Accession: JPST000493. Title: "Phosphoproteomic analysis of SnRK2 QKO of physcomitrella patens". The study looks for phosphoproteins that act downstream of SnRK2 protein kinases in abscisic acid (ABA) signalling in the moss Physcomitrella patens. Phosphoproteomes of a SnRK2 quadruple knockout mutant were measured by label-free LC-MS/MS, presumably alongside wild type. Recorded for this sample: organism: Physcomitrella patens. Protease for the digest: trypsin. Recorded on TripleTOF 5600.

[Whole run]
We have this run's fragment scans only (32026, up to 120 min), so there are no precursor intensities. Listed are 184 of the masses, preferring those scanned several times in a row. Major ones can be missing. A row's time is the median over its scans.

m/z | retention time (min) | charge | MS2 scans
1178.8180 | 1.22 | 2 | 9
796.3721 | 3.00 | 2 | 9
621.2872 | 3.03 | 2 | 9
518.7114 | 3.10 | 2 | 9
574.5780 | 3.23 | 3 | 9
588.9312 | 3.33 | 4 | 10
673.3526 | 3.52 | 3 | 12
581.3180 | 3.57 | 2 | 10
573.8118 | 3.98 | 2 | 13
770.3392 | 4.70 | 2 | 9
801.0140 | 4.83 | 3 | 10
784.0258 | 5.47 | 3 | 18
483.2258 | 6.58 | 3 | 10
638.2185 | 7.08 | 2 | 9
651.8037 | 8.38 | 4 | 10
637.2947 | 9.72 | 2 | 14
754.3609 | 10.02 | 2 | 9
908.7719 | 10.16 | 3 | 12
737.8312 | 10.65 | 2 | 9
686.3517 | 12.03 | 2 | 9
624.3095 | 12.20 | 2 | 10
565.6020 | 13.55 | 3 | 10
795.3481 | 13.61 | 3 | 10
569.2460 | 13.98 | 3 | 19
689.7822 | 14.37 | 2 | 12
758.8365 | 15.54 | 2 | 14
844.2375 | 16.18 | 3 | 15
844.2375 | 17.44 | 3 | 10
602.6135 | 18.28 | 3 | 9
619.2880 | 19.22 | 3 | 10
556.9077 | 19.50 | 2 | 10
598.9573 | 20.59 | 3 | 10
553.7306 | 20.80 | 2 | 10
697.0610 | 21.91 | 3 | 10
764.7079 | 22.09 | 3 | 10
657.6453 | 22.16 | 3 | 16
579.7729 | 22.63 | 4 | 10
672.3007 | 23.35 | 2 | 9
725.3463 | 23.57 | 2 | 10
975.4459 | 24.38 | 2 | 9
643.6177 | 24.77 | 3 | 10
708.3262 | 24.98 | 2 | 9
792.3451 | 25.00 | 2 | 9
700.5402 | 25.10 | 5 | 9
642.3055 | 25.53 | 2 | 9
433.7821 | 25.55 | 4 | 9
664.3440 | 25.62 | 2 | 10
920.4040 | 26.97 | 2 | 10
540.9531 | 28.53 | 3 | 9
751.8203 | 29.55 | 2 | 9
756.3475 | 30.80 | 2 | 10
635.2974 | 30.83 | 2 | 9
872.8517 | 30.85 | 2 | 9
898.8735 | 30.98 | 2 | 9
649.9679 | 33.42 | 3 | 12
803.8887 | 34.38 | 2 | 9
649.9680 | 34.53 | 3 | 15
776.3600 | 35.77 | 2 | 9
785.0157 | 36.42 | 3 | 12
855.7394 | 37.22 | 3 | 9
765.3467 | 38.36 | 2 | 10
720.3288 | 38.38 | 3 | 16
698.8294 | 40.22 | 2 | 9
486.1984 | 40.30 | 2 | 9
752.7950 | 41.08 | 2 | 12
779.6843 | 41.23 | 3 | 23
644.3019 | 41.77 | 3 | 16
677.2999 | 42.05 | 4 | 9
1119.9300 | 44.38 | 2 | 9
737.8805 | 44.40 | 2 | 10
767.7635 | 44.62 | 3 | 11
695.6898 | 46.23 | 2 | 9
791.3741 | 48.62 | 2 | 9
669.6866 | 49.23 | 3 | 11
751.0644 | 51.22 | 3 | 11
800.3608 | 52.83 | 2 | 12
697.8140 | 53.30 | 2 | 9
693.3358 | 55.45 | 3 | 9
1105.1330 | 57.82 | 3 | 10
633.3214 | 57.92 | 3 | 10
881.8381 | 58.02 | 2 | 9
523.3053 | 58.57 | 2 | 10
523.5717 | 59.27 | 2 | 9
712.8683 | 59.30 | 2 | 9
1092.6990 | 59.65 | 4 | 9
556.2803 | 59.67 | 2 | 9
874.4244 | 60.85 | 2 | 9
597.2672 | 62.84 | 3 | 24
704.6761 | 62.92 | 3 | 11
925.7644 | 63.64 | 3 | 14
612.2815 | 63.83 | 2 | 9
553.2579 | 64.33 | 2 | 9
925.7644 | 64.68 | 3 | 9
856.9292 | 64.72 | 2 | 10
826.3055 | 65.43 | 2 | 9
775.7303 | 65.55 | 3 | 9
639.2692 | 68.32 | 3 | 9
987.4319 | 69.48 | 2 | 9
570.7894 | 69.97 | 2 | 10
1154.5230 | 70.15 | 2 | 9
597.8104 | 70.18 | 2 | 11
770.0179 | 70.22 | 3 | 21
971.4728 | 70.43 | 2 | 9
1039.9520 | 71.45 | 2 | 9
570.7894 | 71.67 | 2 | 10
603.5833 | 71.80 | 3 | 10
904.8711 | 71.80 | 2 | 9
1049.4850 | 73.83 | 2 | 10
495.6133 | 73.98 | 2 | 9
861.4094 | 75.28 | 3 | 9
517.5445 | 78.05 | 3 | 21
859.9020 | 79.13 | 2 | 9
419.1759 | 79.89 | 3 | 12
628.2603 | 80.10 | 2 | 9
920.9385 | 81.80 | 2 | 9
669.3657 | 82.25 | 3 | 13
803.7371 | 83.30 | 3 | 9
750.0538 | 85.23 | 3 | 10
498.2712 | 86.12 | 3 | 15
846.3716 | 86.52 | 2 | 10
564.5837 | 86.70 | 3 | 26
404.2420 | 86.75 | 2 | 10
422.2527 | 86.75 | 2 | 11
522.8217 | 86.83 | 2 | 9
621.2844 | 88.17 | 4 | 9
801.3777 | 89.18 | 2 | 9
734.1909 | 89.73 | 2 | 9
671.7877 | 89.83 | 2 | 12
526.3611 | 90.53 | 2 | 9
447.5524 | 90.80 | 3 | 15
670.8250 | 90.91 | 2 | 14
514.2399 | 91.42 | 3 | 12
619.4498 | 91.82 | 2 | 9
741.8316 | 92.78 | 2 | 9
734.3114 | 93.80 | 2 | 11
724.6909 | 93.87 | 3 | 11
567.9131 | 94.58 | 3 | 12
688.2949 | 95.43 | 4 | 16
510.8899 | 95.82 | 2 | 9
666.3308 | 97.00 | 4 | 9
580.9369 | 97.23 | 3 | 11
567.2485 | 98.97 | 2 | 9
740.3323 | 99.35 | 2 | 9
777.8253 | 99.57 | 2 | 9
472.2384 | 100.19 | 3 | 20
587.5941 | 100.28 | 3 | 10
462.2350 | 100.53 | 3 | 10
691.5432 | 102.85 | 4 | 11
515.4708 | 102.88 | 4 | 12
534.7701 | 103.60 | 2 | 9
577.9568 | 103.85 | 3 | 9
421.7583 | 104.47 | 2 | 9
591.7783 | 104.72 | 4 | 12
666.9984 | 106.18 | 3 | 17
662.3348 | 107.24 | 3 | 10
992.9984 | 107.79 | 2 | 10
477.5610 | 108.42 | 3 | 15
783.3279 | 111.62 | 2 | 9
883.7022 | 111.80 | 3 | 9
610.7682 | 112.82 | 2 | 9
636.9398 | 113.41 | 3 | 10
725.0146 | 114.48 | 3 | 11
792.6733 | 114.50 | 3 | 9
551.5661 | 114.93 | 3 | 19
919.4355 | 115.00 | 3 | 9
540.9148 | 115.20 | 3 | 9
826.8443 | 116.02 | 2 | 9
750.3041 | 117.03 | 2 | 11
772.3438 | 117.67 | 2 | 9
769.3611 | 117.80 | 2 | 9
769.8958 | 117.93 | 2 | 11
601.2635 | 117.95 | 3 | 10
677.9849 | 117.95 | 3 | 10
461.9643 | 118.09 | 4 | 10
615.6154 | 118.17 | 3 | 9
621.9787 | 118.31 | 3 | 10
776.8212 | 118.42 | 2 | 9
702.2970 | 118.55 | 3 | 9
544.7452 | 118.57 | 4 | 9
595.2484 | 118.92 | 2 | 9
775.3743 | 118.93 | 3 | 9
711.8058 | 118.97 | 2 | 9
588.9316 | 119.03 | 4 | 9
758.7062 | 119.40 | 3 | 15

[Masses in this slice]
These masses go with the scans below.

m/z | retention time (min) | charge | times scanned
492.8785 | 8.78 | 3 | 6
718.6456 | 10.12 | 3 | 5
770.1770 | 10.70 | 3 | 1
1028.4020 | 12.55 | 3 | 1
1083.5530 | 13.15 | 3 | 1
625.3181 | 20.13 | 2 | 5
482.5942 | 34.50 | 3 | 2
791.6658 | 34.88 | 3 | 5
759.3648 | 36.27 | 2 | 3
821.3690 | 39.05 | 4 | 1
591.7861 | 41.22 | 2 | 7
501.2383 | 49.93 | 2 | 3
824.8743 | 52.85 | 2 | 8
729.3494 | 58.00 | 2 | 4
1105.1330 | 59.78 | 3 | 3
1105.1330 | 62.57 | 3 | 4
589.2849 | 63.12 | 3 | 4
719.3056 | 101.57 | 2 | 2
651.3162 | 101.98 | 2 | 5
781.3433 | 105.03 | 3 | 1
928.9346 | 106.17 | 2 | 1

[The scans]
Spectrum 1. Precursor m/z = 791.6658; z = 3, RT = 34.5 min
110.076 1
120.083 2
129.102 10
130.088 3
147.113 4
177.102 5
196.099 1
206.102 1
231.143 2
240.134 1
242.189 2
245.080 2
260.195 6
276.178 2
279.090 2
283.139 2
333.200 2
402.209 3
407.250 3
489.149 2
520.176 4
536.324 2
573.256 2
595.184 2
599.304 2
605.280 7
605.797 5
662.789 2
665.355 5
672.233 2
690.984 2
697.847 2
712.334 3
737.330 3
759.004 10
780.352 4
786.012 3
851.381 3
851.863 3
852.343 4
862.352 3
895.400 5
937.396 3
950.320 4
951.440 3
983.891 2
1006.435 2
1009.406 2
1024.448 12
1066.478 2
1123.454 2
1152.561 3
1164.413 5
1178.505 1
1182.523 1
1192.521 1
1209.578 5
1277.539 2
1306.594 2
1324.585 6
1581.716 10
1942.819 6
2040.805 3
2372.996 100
Explained peaks: y8 = 1024.448, precursor-H3PO4+++ = 759.004, y1-H2O = 129.102, y10++ = 605.280, y11 = 1324.585, y17-H3PO4 = 1942.819, y2 = 260.195, y10 = 1209.578, y7 = 895.400, a2 = 177.102, y5 = 665.355, b10 = 1164.413, y1 = 147.113, b8-H3PO4 = 852.343, b8 = 950.320, y14++ = 851.381, y16++ = 937.396, b4-H3PO4 = 402.209, y12++ = 712.334, y1-NH3 = 130.088, b7-H3PO4 = 737.330, y9 = 1152.561, y17 = 2040.805, y11++ = 662.789, b6 = 672.233, y8-H2O = 1006.435, F immonium = 120.083, b11-H3PO4 = 1123.454, y11-H2O = 1306.594, y10-NH3 = 1192.521
Suggested sequence: GFKS(+79.97)GDYDVDGKEDDEEFLK (prob. 99%)

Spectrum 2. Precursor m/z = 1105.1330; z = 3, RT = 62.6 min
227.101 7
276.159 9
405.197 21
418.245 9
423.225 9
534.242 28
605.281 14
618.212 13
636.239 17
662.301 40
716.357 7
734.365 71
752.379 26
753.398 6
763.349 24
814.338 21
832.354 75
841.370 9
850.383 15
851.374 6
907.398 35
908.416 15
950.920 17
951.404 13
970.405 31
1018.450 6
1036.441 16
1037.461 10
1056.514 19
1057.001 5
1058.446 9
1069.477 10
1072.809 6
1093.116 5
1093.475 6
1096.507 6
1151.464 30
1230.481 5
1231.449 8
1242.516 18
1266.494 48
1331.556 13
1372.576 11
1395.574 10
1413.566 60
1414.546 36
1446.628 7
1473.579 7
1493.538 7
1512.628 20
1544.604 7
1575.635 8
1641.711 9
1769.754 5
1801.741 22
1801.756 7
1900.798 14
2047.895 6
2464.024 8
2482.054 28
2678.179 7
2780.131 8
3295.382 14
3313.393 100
Explained peaks: precursor = 3313.393, b7 = 832.354, b7-H3PO4 = 734.365, y13 = 1413.566, y12 = 1266.494, y6 = 662.301, y9 = 907.398, y11 = 1151.464, y4 = 534.242, y23 = 2482.054, y7 = 763.349, y3 = 405.197, b7-H2O = 814.338, y14 = 1512.628, b5 = 636.239, y10 = 1036.441, y8 = 850.383, b17 = 1900.798, y5 = 605.281, b5-H2O = 618.212, b12 = 1372.576, y13-H2O = 1395.574, y2 = 276.159, internal PEPV = 423.225, b9 = 1058.446, b22 = 2464.024, b26 = 2780.131, internal PE = 227.101, y25 = 2678.179, b16 = 1801.756, y10-H2O = 1018.450, b18 = 2047.895, y16 = 1769.754
Suggested sequence: EVT(+79.97)PEPVPENEATAQEVFDDEGSTGAEEEK (prob. 99%)

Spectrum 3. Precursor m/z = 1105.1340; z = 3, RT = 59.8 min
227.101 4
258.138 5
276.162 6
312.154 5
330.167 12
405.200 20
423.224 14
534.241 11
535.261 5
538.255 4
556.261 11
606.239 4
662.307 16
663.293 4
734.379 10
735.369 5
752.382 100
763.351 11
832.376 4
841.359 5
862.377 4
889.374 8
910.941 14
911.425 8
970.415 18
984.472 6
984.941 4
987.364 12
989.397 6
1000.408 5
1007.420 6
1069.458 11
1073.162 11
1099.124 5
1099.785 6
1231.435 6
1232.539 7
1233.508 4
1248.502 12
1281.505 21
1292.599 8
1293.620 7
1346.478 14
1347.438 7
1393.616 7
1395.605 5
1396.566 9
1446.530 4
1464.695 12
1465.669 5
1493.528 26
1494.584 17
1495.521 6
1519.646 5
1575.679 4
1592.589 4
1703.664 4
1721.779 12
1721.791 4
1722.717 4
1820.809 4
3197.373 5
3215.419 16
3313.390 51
Same precursor as scan 2, but 3 min earlier. A modification may sit on another residue here, which would move the fragments between the two sites. Recurring here: scan 2's y3, y4, y6 and y7.
Explained peaks: b7 = 752.382, precursor = 3313.390, y13 = 1493.528, y23++ = 1281.505, y3 = 405.200, y6 = 662.307, y12 = 1346.478, internal PEPV = 423.224, b14 = 1464.695, b3 = 330.167, y9 = 987.364, y12-H3PO4 = 1248.502, y4 = 534.241, b5 = 556.261, y7 = 763.351, b7-H2O = 734.379, y9-H3PO4 = 889.374, b12 = 1292.599, y23-H3PO4++ = 1232.539, y11 = 1231.435, precursor-H2O+++ = 1099.124, b3-H2O = 312.154, b16 = 1721.791, b5-H2O = 538.255, y8-H3PO4 = 832.376, y14 = 1592.589, internal PE = 227.101
Suggested sequence: EVTPEPVPENEATAQEVFDDEGS(+79.97)TGAEEEK (prob. 95%)

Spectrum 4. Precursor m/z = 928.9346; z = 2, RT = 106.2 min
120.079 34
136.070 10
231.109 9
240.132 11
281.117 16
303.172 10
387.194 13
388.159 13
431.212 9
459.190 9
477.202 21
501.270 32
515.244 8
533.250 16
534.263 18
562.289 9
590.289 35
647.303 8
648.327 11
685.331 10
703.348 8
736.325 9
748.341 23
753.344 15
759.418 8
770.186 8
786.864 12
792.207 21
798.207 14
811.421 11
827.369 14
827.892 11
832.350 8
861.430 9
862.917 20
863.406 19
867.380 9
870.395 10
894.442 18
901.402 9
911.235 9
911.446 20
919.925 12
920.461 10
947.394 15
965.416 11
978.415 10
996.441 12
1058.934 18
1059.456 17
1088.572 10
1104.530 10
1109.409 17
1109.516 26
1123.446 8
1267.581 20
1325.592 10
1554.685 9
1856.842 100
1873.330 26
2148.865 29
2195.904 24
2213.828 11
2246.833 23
Explained peaks: b5 = 590.289, F immonium = 120.079, b9 = 1109.516, y7 = 748.341, b4 = 477.202, y11 = 1267.581, b6 = 753.344, precursor-H2O++ = 919.925, b8 = 996.441, b8-H2O = 978.415, y3 = 303.172, y10 = 1104.530, b11 = 1325.592, internal LTDT = 431.212, b4-H2O = 459.190, y8 = 861.430, b7 = 867.380, a5 = 562.289, b13 = 1554.685, y5-NH3 = 515.244, y6 = 647.303
Suggested sequence: EFEAIYNELTDTQVAN (prob. 99%)

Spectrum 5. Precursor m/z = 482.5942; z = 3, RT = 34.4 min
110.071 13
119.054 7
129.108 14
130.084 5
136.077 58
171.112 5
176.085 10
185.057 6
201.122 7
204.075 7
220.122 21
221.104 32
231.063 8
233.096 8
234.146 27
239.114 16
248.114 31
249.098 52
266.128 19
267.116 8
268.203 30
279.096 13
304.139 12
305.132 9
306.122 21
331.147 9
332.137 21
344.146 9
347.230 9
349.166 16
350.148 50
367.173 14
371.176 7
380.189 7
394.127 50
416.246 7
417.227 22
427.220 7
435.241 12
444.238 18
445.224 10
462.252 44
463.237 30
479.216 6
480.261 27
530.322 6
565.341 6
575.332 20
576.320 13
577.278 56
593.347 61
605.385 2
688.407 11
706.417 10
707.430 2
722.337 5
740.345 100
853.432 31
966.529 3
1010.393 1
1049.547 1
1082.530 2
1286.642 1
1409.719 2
Explained peaks: y6 = 740.345, b5 = 593.347, Y immonium = 136.077, y5 = 577.278, b2-NH3 = 249.098, b3-NH3 = 350.148, internal YDD = 394.127, y4 = 462.252, internal HT-H2O = 221.104, b2-H2O = 248.114, y7 = 853.432, b4-NH3 = 463.237, y2 = 234.146, b4 = 480.261, b5-H2O = 575.332, b2 = 266.128, y4-H2O = 444.238, b3-H2O = 349.166, internal HT = 239.114, b3 = 367.173, b5-NH3 = 576.320, H immonium = 110.071, internal YD = 279.096, b7++ = 435.241, b6-H2O = 688.407, y4-NH3 = 445.224, b6 = 706.417, internal DDL = 344.146, y3 = 347.230, internal DD = 231.063, internal LS = 201.122, y7++ = 427.220, y6-H2O = 722.337, y1-NH3 = 130.084, y8 = 966.529, b9-NH3 = 1082.530
Suggested sequence: QHTLIIYDDLSK (prob. 99%)

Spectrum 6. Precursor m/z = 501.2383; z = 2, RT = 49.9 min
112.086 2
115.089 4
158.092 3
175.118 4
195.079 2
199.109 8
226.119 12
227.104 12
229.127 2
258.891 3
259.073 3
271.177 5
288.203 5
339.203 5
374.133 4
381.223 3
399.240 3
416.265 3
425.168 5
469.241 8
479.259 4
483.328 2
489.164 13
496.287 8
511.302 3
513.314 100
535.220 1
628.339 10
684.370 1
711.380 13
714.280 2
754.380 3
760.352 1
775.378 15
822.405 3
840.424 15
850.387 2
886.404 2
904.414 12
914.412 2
Explained peaks: y4 = 513.314, y6 = 775.378, y7-CH4SO = 840.424, b4 = 489.164, y6-CH4SO = 711.380, b2 = 227.104, y7 = 904.414, internal PQ = 226.119, y5 = 628.339, y4-NH3 = 496.287, a2 = 199.109, precursor-CH4SO++ = 469.241, internal PQL = 339.203, b4-CH4SO = 425.168, y2-NH3 = 271.177, y2 = 288.203, b3 = 374.133, y1 = 175.118, y3-NH3 = 399.240, y3 = 416.265, y1-NH3 = 158.092, b6 = 714.280, y7-H2O = 886.404, R-NH3 immonium = 112.086
Suggested sequence: PEM(+15.99)DPQLR (prob. 99%)

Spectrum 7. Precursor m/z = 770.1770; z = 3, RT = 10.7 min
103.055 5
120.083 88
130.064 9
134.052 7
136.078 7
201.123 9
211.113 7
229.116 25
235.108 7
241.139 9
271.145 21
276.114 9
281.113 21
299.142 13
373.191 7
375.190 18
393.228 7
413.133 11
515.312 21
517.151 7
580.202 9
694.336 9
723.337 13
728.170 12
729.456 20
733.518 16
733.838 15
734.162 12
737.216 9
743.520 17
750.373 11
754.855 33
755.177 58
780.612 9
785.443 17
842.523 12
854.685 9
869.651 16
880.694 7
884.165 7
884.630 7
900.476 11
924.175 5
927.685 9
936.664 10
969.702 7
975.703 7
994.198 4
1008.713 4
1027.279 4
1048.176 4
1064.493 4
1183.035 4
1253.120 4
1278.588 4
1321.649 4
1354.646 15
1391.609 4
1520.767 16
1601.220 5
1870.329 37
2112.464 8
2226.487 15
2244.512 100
Explained peaks: none
Suggested sequence: unknown

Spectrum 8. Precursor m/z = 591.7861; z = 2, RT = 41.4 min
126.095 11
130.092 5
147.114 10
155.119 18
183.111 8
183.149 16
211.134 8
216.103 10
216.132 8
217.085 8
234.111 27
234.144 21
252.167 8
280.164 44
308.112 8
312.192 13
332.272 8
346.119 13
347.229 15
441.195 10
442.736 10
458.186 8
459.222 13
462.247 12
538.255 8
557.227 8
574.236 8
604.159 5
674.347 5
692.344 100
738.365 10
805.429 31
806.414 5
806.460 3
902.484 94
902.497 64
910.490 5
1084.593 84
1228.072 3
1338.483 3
Explained peaks: y6 = 692.344, y8 = 902.484, b3-H3PO4 = 280.164, y7 = 805.429, y2 = 234.144, y3 = 347.229, internal PLT = 312.192, y4 = 462.247, y1 = 147.114, y8-H2O++ = 442.736, b7-H3PO4 = 738.365, b2-H3PO4 = 183.111, y2-H2O = 216.132, y6-H2O = 674.347
Suggested sequence: S(+79.97)LPLTEDLSK (prob. 99%)

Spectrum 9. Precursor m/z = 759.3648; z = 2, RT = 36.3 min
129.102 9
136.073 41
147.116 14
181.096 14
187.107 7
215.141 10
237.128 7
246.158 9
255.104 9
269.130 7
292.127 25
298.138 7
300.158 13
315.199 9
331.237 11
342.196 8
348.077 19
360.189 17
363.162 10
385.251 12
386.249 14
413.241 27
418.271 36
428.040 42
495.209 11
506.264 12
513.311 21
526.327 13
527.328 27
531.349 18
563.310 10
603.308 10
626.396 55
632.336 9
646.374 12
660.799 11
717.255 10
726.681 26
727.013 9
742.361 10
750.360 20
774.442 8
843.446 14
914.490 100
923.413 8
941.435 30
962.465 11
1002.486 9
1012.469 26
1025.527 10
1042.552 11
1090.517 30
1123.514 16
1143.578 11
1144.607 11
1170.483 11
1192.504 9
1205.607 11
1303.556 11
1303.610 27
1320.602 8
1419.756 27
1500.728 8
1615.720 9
Explained peaks: y9-H3PO4 = 914.490, Y immonium = 136.073, y4 = 418.271, y8 = 941.435, y11 = 1303.610, y9 = 1012.469, precursor-H2O++ = 750.360, y5 = 531.349, b3-H2O = 360.189, y10-NH3 = 1123.514, y8-H3PO4 = 843.446, y1 = 147.116, b4 = 506.264, y6 = 646.374, y11-H3PO4 = 1205.607, y3 = 331.237, y10-H3PO4 = 1042.552, b10-NH3 = 1170.483, b2 = 215.141, y11-H3PO4++ = 603.308, b9-H3PO4 = 1002.486, y1-H2O = 129.102, y8-H2O = 923.413, y7 = 774.442
Suggested sequence: LTYQAS(+79.97)QDISALK (prob. 99%)

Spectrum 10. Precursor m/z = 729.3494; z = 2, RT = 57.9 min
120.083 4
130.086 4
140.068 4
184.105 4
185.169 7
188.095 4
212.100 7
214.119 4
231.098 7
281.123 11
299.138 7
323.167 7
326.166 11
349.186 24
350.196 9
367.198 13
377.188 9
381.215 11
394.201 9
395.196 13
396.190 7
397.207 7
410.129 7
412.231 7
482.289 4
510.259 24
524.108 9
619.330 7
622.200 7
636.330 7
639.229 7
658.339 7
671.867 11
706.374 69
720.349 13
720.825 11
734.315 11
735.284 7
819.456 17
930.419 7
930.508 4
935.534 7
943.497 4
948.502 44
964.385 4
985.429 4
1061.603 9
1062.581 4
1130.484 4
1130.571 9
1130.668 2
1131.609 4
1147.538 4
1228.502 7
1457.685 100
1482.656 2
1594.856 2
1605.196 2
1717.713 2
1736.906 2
Explained peaks: precursor = 1457.685, y6 = 706.374, y8 = 948.502, y4 = 510.259, y7 = 819.456, precursor-H2O++ = 720.349, precursor-NH3++ = 720.825, b6-H2O = 734.315, y3 = 381.215, y9 = 1061.603, b8-H2O = 930.419, b2-H3PO4 = 212.100, b3-H3PO4 = 299.138, internal PVEA = 397.207, b5-NH3 = 622.200, b5 = 639.229, b6-NH3 = 735.284, y1-NH3 = 130.086, y8-H2O = 930.508, y10-NH3 = 1131.609
Suggested sequence: QT(+79.97)SIELPVEAYK (prob. 75%) / QTS(+79.97)IELPVEAYK (prob. 20%)
Localization is not certain.

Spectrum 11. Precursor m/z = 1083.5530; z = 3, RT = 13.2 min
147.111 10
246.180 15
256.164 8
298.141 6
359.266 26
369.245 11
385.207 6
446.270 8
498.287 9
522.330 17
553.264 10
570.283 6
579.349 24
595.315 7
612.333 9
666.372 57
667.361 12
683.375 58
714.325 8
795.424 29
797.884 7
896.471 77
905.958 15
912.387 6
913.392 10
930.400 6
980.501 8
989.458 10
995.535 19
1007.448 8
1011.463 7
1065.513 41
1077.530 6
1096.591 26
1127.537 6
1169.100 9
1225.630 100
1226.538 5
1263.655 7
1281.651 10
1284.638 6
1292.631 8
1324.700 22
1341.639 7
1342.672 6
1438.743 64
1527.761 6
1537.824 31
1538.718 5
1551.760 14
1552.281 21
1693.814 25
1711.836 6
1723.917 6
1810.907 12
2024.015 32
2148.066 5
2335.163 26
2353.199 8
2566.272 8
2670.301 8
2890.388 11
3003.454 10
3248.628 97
Explained peaks: y11 = 1225.630, precursor = 3248.628, y8 = 896.471, y13 = 1438.743, b7 = 683.375, y6 = 666.372, b20 = 2024.015, y14 = 1537.824, y7 = 795.424, b23-H2O = 2335.163, y3 = 359.266, y10 = 1096.591, b17-H2O = 1693.814, y5 = 579.349, y12 = 1324.700, y9 = 995.535, y4 = 522.330, y2 = 246.180, b18 = 1810.907, b4 = 369.245, b28 = 2890.388, b13 = 1281.651, b29 = 3003.454, y1 = 147.111, b5 = 498.287, b6 = 612.333, y24 = 2566.272, b23 = 2353.199, b10 = 980.501, b26 = 2670.301, b3 = 256.164, b13-H2O = 1263.655, b6-NH3 = 595.315, precursor-H2O+++ = 1077.530, internal PAE = 298.141, b17 = 1711.836, y16 = 1723.917
Suggested sequence: AAIIENAPAESTIDESVVNVETVTESGYIVK (prob. 99%)

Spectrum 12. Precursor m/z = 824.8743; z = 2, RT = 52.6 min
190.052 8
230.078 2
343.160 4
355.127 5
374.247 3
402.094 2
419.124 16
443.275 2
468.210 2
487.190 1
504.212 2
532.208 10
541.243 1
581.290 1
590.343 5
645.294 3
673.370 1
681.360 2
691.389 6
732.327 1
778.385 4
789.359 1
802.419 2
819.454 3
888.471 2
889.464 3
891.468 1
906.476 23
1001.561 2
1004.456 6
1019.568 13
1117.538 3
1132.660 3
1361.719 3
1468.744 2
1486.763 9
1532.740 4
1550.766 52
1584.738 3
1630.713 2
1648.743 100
Explained peaks: precursor = 1648.743, y8-H3PO4 = 906.476, b3 = 419.124, y9-H3PO4 = 1019.568, b4 = 532.208, b1 = 190.052, y6-H3PO4 = 691.389, y8 = 1004.456, y5-H3PO4 = 590.343, b3-CH4SO = 355.127, internal NDL = 343.160, b5 = 645.294, y10-H3PO4 = 1132.660, y9 = 1117.538, y7-H3PO4 = 819.454, y12-H3PO4 = 1361.719, y3 = 374.247, b4-CH4SO = 468.210, y4-H3PO4 = 443.275, a4 = 504.212, y12-H3PO4++ = 681.360, b3-NH3 = 402.094, b5-CH4SO = 581.290, y6 = 789.359, y4 = 541.243, b6 = 732.327
Suggested sequence: (+42.01)-M(+15.99)NDLLSQTFS(+79.97)ARK (prob. 99%)

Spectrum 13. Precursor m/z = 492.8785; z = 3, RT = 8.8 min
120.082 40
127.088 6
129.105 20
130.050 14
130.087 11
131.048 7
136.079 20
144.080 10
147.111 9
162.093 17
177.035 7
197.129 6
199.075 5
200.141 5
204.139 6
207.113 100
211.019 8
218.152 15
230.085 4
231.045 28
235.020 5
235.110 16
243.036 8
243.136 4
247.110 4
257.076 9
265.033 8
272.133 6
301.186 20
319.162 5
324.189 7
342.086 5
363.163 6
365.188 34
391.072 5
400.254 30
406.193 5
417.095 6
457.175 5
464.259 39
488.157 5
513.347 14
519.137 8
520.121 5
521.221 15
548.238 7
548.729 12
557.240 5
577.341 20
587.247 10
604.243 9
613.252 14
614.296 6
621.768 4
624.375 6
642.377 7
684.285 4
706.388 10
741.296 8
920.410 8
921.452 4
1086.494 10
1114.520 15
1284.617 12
Explained peaks: a2 = 207.113, F immonium = 120.082, y4 = 464.259, y3 = 365.188, y1-H2O = 129.105, y5 = 577.341, b2 = 235.110, y2 = 218.152, y5-CH4SO = 513.347, y8-NH3++ = 613.252, y7-H2O++ = 548.729, y1-NH3 = 130.087, y6 = 706.388, y1 = 147.111, b3 = 363.163, y2-H2O = 200.141, y8++ = 621.768, internal EL = 243.136
Suggested sequence: SFQC(+305.07)ELVM(+15.99)AK (prob. 90%)

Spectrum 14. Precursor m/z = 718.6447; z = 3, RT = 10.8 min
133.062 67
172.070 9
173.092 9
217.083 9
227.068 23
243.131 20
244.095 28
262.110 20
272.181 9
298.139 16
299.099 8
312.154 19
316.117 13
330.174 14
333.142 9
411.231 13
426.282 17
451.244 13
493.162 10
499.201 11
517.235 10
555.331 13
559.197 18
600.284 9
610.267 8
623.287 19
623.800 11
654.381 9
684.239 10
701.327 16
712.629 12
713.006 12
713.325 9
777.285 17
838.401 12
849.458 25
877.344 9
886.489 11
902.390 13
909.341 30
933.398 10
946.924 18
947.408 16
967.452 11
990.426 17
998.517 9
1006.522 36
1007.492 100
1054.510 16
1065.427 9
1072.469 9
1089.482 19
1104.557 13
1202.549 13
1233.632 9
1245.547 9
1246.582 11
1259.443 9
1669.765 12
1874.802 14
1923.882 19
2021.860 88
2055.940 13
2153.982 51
Explained peaks: b19 = 2021.860, y1 = 133.062, y8 = 909.341, y2-H2O = 244.095, y2 = 262.110, b19-H3PO4 = 1923.882, b12++ = 623.287, b11 = 1089.482, b18++ = 946.924, internal GLVR = 426.282, b10 = 990.426, b18-H2O = 1874.802, y3-NH3 = 316.117, b17-H2O++ = 902.390, precursor-H2O+++ = 712.629, y9-H3PO4 = 967.452, y5 = 517.235, y6 = 684.239, y3 = 333.142, y9 = 1065.427, b2 = 172.070, b9 = 877.344, b11-NH3 = 1072.469, b4-NH3 = 299.099
Suggested sequence: NGGSEM(+15.99)VEGLVRPQS(+79.97)PSAEN (prob. 90%)

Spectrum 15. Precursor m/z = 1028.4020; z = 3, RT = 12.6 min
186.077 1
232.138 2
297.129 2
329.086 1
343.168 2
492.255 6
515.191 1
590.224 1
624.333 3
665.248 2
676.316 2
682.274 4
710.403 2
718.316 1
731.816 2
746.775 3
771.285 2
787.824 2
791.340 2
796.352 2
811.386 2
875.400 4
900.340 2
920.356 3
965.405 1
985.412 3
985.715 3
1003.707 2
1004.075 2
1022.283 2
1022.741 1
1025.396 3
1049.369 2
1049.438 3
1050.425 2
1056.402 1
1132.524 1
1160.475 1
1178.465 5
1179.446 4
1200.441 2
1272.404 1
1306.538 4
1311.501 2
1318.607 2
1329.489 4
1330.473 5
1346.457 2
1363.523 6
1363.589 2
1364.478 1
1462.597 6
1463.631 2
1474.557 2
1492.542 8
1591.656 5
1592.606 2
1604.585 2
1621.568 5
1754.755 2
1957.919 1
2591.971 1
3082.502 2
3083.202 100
Explained peaks: precursor = 3083.202, y10 = 1492.542, y4 = 492.255, b13 = 1462.597, b12 = 1363.523, b10 = 1178.465, b14 = 1591.656, y11 = 1621.568, b12++ = 682.274, y9 = 1329.489, b11 = 1306.538, b8 = 920.356, b9 = 1049.438, y10++ = 746.775, y5 = 900.340, y11-NH3 = 1604.585, b7 = 791.340, b3 = 343.168, y9++ = 665.248, b13++ = 731.816, y10-H2O = 1474.557, y2 = 232.138, b6 = 676.316, b14-NH3++ = 787.824, y6++ = 515.191, b20 = 2591.971, precursor-NH3+++ = 1022.741
Suggested sequence: RADFGEDEEEQGVEYGNEEC(+305.07)PYGR (prob. 90%)

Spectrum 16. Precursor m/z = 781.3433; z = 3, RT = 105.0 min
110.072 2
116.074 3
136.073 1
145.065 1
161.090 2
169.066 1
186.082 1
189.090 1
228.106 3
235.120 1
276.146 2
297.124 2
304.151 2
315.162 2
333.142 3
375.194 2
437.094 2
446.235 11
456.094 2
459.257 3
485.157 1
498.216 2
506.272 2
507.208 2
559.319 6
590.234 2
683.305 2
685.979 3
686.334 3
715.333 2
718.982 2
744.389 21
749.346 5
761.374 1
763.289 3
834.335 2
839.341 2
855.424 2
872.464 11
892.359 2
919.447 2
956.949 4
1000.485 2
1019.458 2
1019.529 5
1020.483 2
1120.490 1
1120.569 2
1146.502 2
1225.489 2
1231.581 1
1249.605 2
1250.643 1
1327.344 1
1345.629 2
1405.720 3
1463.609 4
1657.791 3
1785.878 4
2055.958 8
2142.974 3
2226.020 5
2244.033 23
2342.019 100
Explained peaks: precursor = 2342.019, y7 = 744.389, y8 = 872.464, y4 = 446.235, y19-H3PO4 = 2055.958, y5 = 559.319, y9 = 1019.529, y15 = 1785.878, y14 = 1657.791, y20-H3PO4 = 2142.974, y12 = 1405.720, b4 = 333.142, a2 = 161.090, y10 = 1120.569, y8-NH3 = 855.424, y11 = 1249.605, b16++ = 892.359, H immonium = 110.072, y3 = 375.194, b10-H3PO4++ = 498.216, b9-H3PO4 = 839.341, b2 = 189.090
Suggested sequence: TSGSGS(+79.97)QHDRETFQGQIAAER (prob. 75%) / TSGS(+79.97)GSQHDRETFQGQIAAER (prob. 15%)
Localization is not certain.

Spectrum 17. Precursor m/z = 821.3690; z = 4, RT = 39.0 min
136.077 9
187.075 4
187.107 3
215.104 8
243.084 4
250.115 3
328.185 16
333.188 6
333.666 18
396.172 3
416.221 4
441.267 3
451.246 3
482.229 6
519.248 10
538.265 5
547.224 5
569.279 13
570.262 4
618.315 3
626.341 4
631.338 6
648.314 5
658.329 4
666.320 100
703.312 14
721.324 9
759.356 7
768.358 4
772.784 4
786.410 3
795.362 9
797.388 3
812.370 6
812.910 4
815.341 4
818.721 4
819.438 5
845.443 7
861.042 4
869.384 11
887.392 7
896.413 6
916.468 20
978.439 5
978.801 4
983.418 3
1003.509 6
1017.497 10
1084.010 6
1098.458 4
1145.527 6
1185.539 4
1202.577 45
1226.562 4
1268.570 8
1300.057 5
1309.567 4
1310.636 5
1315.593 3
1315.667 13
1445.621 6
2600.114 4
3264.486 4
Explained peaks: y6 = 666.320, y6++ = 333.666, b6-H2O = 703.312, y5 = 569.279, Y immonium = 136.077, b6 = 721.324, y7 = 795.362, y12 = 1268.570, b8-H3PO4 = 887.392, y4 = 482.229, b19-H2O++ = 1084.010, y8 = 896.413, b12-H3PO4 = 1310.636, y26+++ = 978.439, b23-H2O++ = 1300.057, y6-H2O = 648.314, b5-H2O = 547.224, internal PQTPPH = 658.329, y10 = 1098.458, b23-NH3 = 2600.114
Suggested sequence: EGYSQRPS(+79.97)PPQTPPHFQGLDSTEPSSYGR (prob. 55%) / EGYSQRPSPPQT(+79.97)PPHFQGLDSTEPSSYGR (prob. 35%)
Localization is not certain.
Further peaks fit a co-eluting peptide: DVIIGQGDNLVGEASR [z=2] - b2 = 215.104, b3 = 328.185, y3 = 333.188, b4 = 441.267, y5 = 519.248, y6 = 618.315, y8 = 845.443, y10 = 1017.497, y12 = 1202.577

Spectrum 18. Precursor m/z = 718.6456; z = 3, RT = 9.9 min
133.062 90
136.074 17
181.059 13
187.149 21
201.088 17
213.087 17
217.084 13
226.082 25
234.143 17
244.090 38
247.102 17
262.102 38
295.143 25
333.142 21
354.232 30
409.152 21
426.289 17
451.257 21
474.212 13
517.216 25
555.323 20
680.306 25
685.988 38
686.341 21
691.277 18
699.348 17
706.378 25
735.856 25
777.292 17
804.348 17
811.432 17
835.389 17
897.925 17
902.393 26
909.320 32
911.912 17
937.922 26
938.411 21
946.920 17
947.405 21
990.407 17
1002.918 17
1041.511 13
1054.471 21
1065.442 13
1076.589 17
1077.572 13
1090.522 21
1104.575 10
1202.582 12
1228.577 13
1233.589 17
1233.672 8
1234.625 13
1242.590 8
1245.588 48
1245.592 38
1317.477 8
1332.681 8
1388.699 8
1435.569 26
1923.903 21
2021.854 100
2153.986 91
The same precursor as scan 14. Shared peaks include that scan's b10, b18++, b19, y1, y2, y3, y8 and y9.
Explained peaks: b19 = 2021.854, y1 = 133.062, b12 = 1245.588, precursor-H3PO4+++ = 685.988, y2-H2O = 244.090, y2 = 262.102, y8 = 909.320, b17-H2O++ = 902.393, b18-H2O++ = 937.922, y5 = 517.216, b14++ = 735.856, y3 = 333.142, b18-NH3++ = 938.411, b19-H3PO4 = 1923.903, b7 = 691.277, b10 = 990.407, b18++ = 946.920, internal AE = 201.088, b18-H3PO4++ = 897.925, b19-NH3++ = 1002.918, internal SE = 217.084, y9 = 1065.442, b12-NH3 = 1228.577
Suggested sequence: NGGSEM(+15.99)VEGLVRPQS(+79.97)PSAEN (prob. 75%) / anything else (prob. 25%)

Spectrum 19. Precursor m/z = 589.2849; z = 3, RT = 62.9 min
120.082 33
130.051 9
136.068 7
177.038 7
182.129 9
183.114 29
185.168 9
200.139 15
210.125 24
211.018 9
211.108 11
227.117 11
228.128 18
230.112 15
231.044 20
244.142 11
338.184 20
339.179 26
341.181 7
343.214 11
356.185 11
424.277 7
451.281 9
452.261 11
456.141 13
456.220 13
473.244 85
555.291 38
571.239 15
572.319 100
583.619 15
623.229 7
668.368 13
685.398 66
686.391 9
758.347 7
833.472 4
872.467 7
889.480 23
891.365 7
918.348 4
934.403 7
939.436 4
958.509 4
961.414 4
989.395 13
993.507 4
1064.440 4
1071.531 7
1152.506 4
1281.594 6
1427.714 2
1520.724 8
Explained peaks: none
Suggested sequence: unknown

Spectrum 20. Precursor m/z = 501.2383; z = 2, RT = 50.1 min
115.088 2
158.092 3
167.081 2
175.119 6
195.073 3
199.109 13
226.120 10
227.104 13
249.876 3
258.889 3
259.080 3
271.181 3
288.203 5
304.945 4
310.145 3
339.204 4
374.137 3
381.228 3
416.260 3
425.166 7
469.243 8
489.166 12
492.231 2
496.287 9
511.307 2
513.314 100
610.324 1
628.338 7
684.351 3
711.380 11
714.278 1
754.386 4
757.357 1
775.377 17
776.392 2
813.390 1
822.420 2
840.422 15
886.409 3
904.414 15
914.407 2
The same precursor as scan 6 and at about the same time. The peaks in common include that scan's b6, y1, y2, y3, y4, y5, y6 and y7.
Explained peaks: y4 = 513.314, y6 = 775.377, y7 = 904.414, y7-CH4SO = 840.422, b2 = 227.104, a2 = 199.109, b4 = 489.166, y6-CH4SO = 711.380, internal PQ = 226.120, y4-NH3 = 496.287, precursor-CH4SO++ = 469.243, y5 = 628.338, b4-CH4SO = 425.166, y1 = 175.119, y2 = 288.203, internal PQL = 339.204, y2-NH3 = 271.181, y3 = 416.260, b3 = 374.137, y1-NH3 = 158.092, y7-H2O = 886.409, precursor-H2O++ = 492.231, y5-H2O = 610.324, b6 = 714.278, y6-H2O = 757.357
Suggested sequence: PEM(+15.99)DPQLR (prob. 99%)

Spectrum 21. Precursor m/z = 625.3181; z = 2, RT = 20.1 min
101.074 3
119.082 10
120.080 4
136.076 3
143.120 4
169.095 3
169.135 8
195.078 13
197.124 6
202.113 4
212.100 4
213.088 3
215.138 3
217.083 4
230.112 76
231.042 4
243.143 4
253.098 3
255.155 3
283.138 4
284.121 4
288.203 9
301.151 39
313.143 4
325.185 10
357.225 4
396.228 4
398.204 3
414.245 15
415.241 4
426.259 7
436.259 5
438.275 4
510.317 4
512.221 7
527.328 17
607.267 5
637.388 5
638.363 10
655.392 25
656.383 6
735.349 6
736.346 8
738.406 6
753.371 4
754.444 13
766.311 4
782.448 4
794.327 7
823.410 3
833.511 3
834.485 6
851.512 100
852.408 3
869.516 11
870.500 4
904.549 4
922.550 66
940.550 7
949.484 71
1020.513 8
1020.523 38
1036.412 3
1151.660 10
Explained peaks: y8-H3PO4 = 851.512, b2 = 230.112, y8 = 949.484, y9-H3PO4 = 922.550, b3 = 301.151, y9 = 1020.523, y6-H3PO4 = 655.392, y5-H3PO4 = 527.328, y4-H3PO4 = 414.245, y7-H3PO4 = 754.444, internal PVQ = 325.185, y2 = 288.203, y6-NH3 = 736.346, y4 = 512.221, y8-H3PO4++ = 426.259, y6-H2O = 735.349, b7 = 738.406, b2-H2O = 212.100, b3-H2O = 283.138, y3-H3PO4 = 357.225, b3-NH3 = 284.121, y6 = 753.371, b2-NH3 = 213.088, b4 = 398.204
Suggested sequence: TQAPVQLGS(+79.97)LR (prob. 99%)

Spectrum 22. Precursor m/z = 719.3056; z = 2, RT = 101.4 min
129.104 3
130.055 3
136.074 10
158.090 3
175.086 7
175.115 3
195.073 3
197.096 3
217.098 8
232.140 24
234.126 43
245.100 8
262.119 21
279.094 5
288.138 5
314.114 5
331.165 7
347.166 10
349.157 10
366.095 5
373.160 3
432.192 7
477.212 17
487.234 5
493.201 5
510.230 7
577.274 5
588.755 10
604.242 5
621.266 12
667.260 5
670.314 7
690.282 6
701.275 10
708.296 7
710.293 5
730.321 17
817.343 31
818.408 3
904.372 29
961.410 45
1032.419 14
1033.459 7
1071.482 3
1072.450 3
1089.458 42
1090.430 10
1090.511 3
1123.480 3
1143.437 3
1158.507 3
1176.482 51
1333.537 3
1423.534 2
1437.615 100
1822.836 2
Explained peaks: y12 = 1176.482, y9 = 961.410, a2 = 234.126, y11 = 1089.458, y7 = 817.343, y8 = 904.372, y2 = 232.140, b2 = 262.119, b5 = 477.212, y6 = 730.321, y10 = 1032.419, b7 = 621.266, Y immonium = 136.074, y3 = 347.166, b3 = 349.157, y12++ = 588.755, y4 = 510.230, b8 = 708.296, b8-H2O = 690.282, y4-NH3 = 493.201, b7-NH3 = 604.242, precursor-H2O++ = 710.293, y1-NH3 = 158.090, y11-NH3 = 1072.450
Suggested sequence: NFSGAGSSGYYDGR (prob. 99%)

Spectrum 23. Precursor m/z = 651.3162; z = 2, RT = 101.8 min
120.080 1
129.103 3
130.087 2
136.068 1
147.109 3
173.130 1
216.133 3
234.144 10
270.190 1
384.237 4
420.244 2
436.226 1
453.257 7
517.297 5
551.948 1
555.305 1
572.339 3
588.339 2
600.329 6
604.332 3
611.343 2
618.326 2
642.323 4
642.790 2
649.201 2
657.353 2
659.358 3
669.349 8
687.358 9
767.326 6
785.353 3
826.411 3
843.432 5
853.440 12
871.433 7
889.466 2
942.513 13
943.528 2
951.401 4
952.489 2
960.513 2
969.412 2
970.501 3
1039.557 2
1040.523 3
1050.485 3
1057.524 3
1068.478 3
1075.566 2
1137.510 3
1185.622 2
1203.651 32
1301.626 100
Explained peaks: precursor = 1301.626, y2 = 234.144, b6-H3PO4 = 687.358, b8-H3PO4 = 871.433, b4-H3PO4 = 453.257, b5-H3PO4 = 600.329, b6-H2O = 767.326, y5 = 517.297, precursor-H2O++ = 642.323, b8-H2O = 951.401, b3 = 384.237, b10-H3PO4 = 1057.524, y1-H2O = 129.103, y2-H2O = 216.133, b9 = 1068.478, b9-H3PO4 = 970.501, b9-H2O = 1050.485, b10-H2O = 1137.510, y6 = 604.332, b8 = 969.412, y1-NH3 = 130.087, precursor-NH3++ = 642.790, y4 = 420.244, b8-H3PO4++ = 436.226, F immonium = 120.080, b2 = 270.190
Suggested sequence: RLNS(+79.97)FSPSVSK (prob. 90%) / RLNSFS(+79.97)PSVSK (prob. 5%)
Localization is not certain.

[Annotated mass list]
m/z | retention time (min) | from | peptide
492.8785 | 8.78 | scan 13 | SFQC(+305.07)ELVM(+15.99)AK
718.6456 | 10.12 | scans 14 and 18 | NGGSEM(+15.99)VEGLVRPQS(+79.97)PSAEN
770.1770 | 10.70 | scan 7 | unknown
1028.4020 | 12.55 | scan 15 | RADFGEDEEEQGVEYGNEEC(+305.07)PYGR
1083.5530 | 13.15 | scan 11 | AAIIENAPAESTIDESVVNVETVTESGYIVK
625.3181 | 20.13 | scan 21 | TQAPVQLGS(+79.97)LR
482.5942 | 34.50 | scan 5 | QHTLIIYDDLSK
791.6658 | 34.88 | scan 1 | GFKS(+79.97)GDYDVDGKEDDEEFLK
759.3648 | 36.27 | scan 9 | LTYQAS(+79.97)QDISALK
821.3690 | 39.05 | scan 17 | EGYSQRPS(+79.97)PPQTPPHFQGLDSTEPSSYGR (site uncertain)
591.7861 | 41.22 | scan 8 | S(+79.97)LPLTEDLSK
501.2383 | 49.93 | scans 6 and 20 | PEM(+15.99)DPQLR
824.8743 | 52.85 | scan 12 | (+42.01)-M(+15.99)NDLLSQTFS(+79.97)ARK
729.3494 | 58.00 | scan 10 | QT(+79.97)SIELPVEAYK (site uncertain)
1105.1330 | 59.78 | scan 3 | EVTPEPVPENEATAQEVFDDEGS(+79.97)TGAEEEK
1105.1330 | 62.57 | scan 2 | EVT(+79.97)PEPVPENEATAQEVFDDEGSTGAEEEK
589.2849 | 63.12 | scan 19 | unknown
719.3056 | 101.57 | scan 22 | NFSGAGSSGYYDGR
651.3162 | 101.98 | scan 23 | RLNS(+79.97)FSPSVSK (site uncertain)
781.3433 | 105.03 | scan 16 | TSGSGS(+79.97)QHDRETFQGQIAAER (site uncertain)
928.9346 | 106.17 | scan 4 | EFEAIYNELTDTQVAN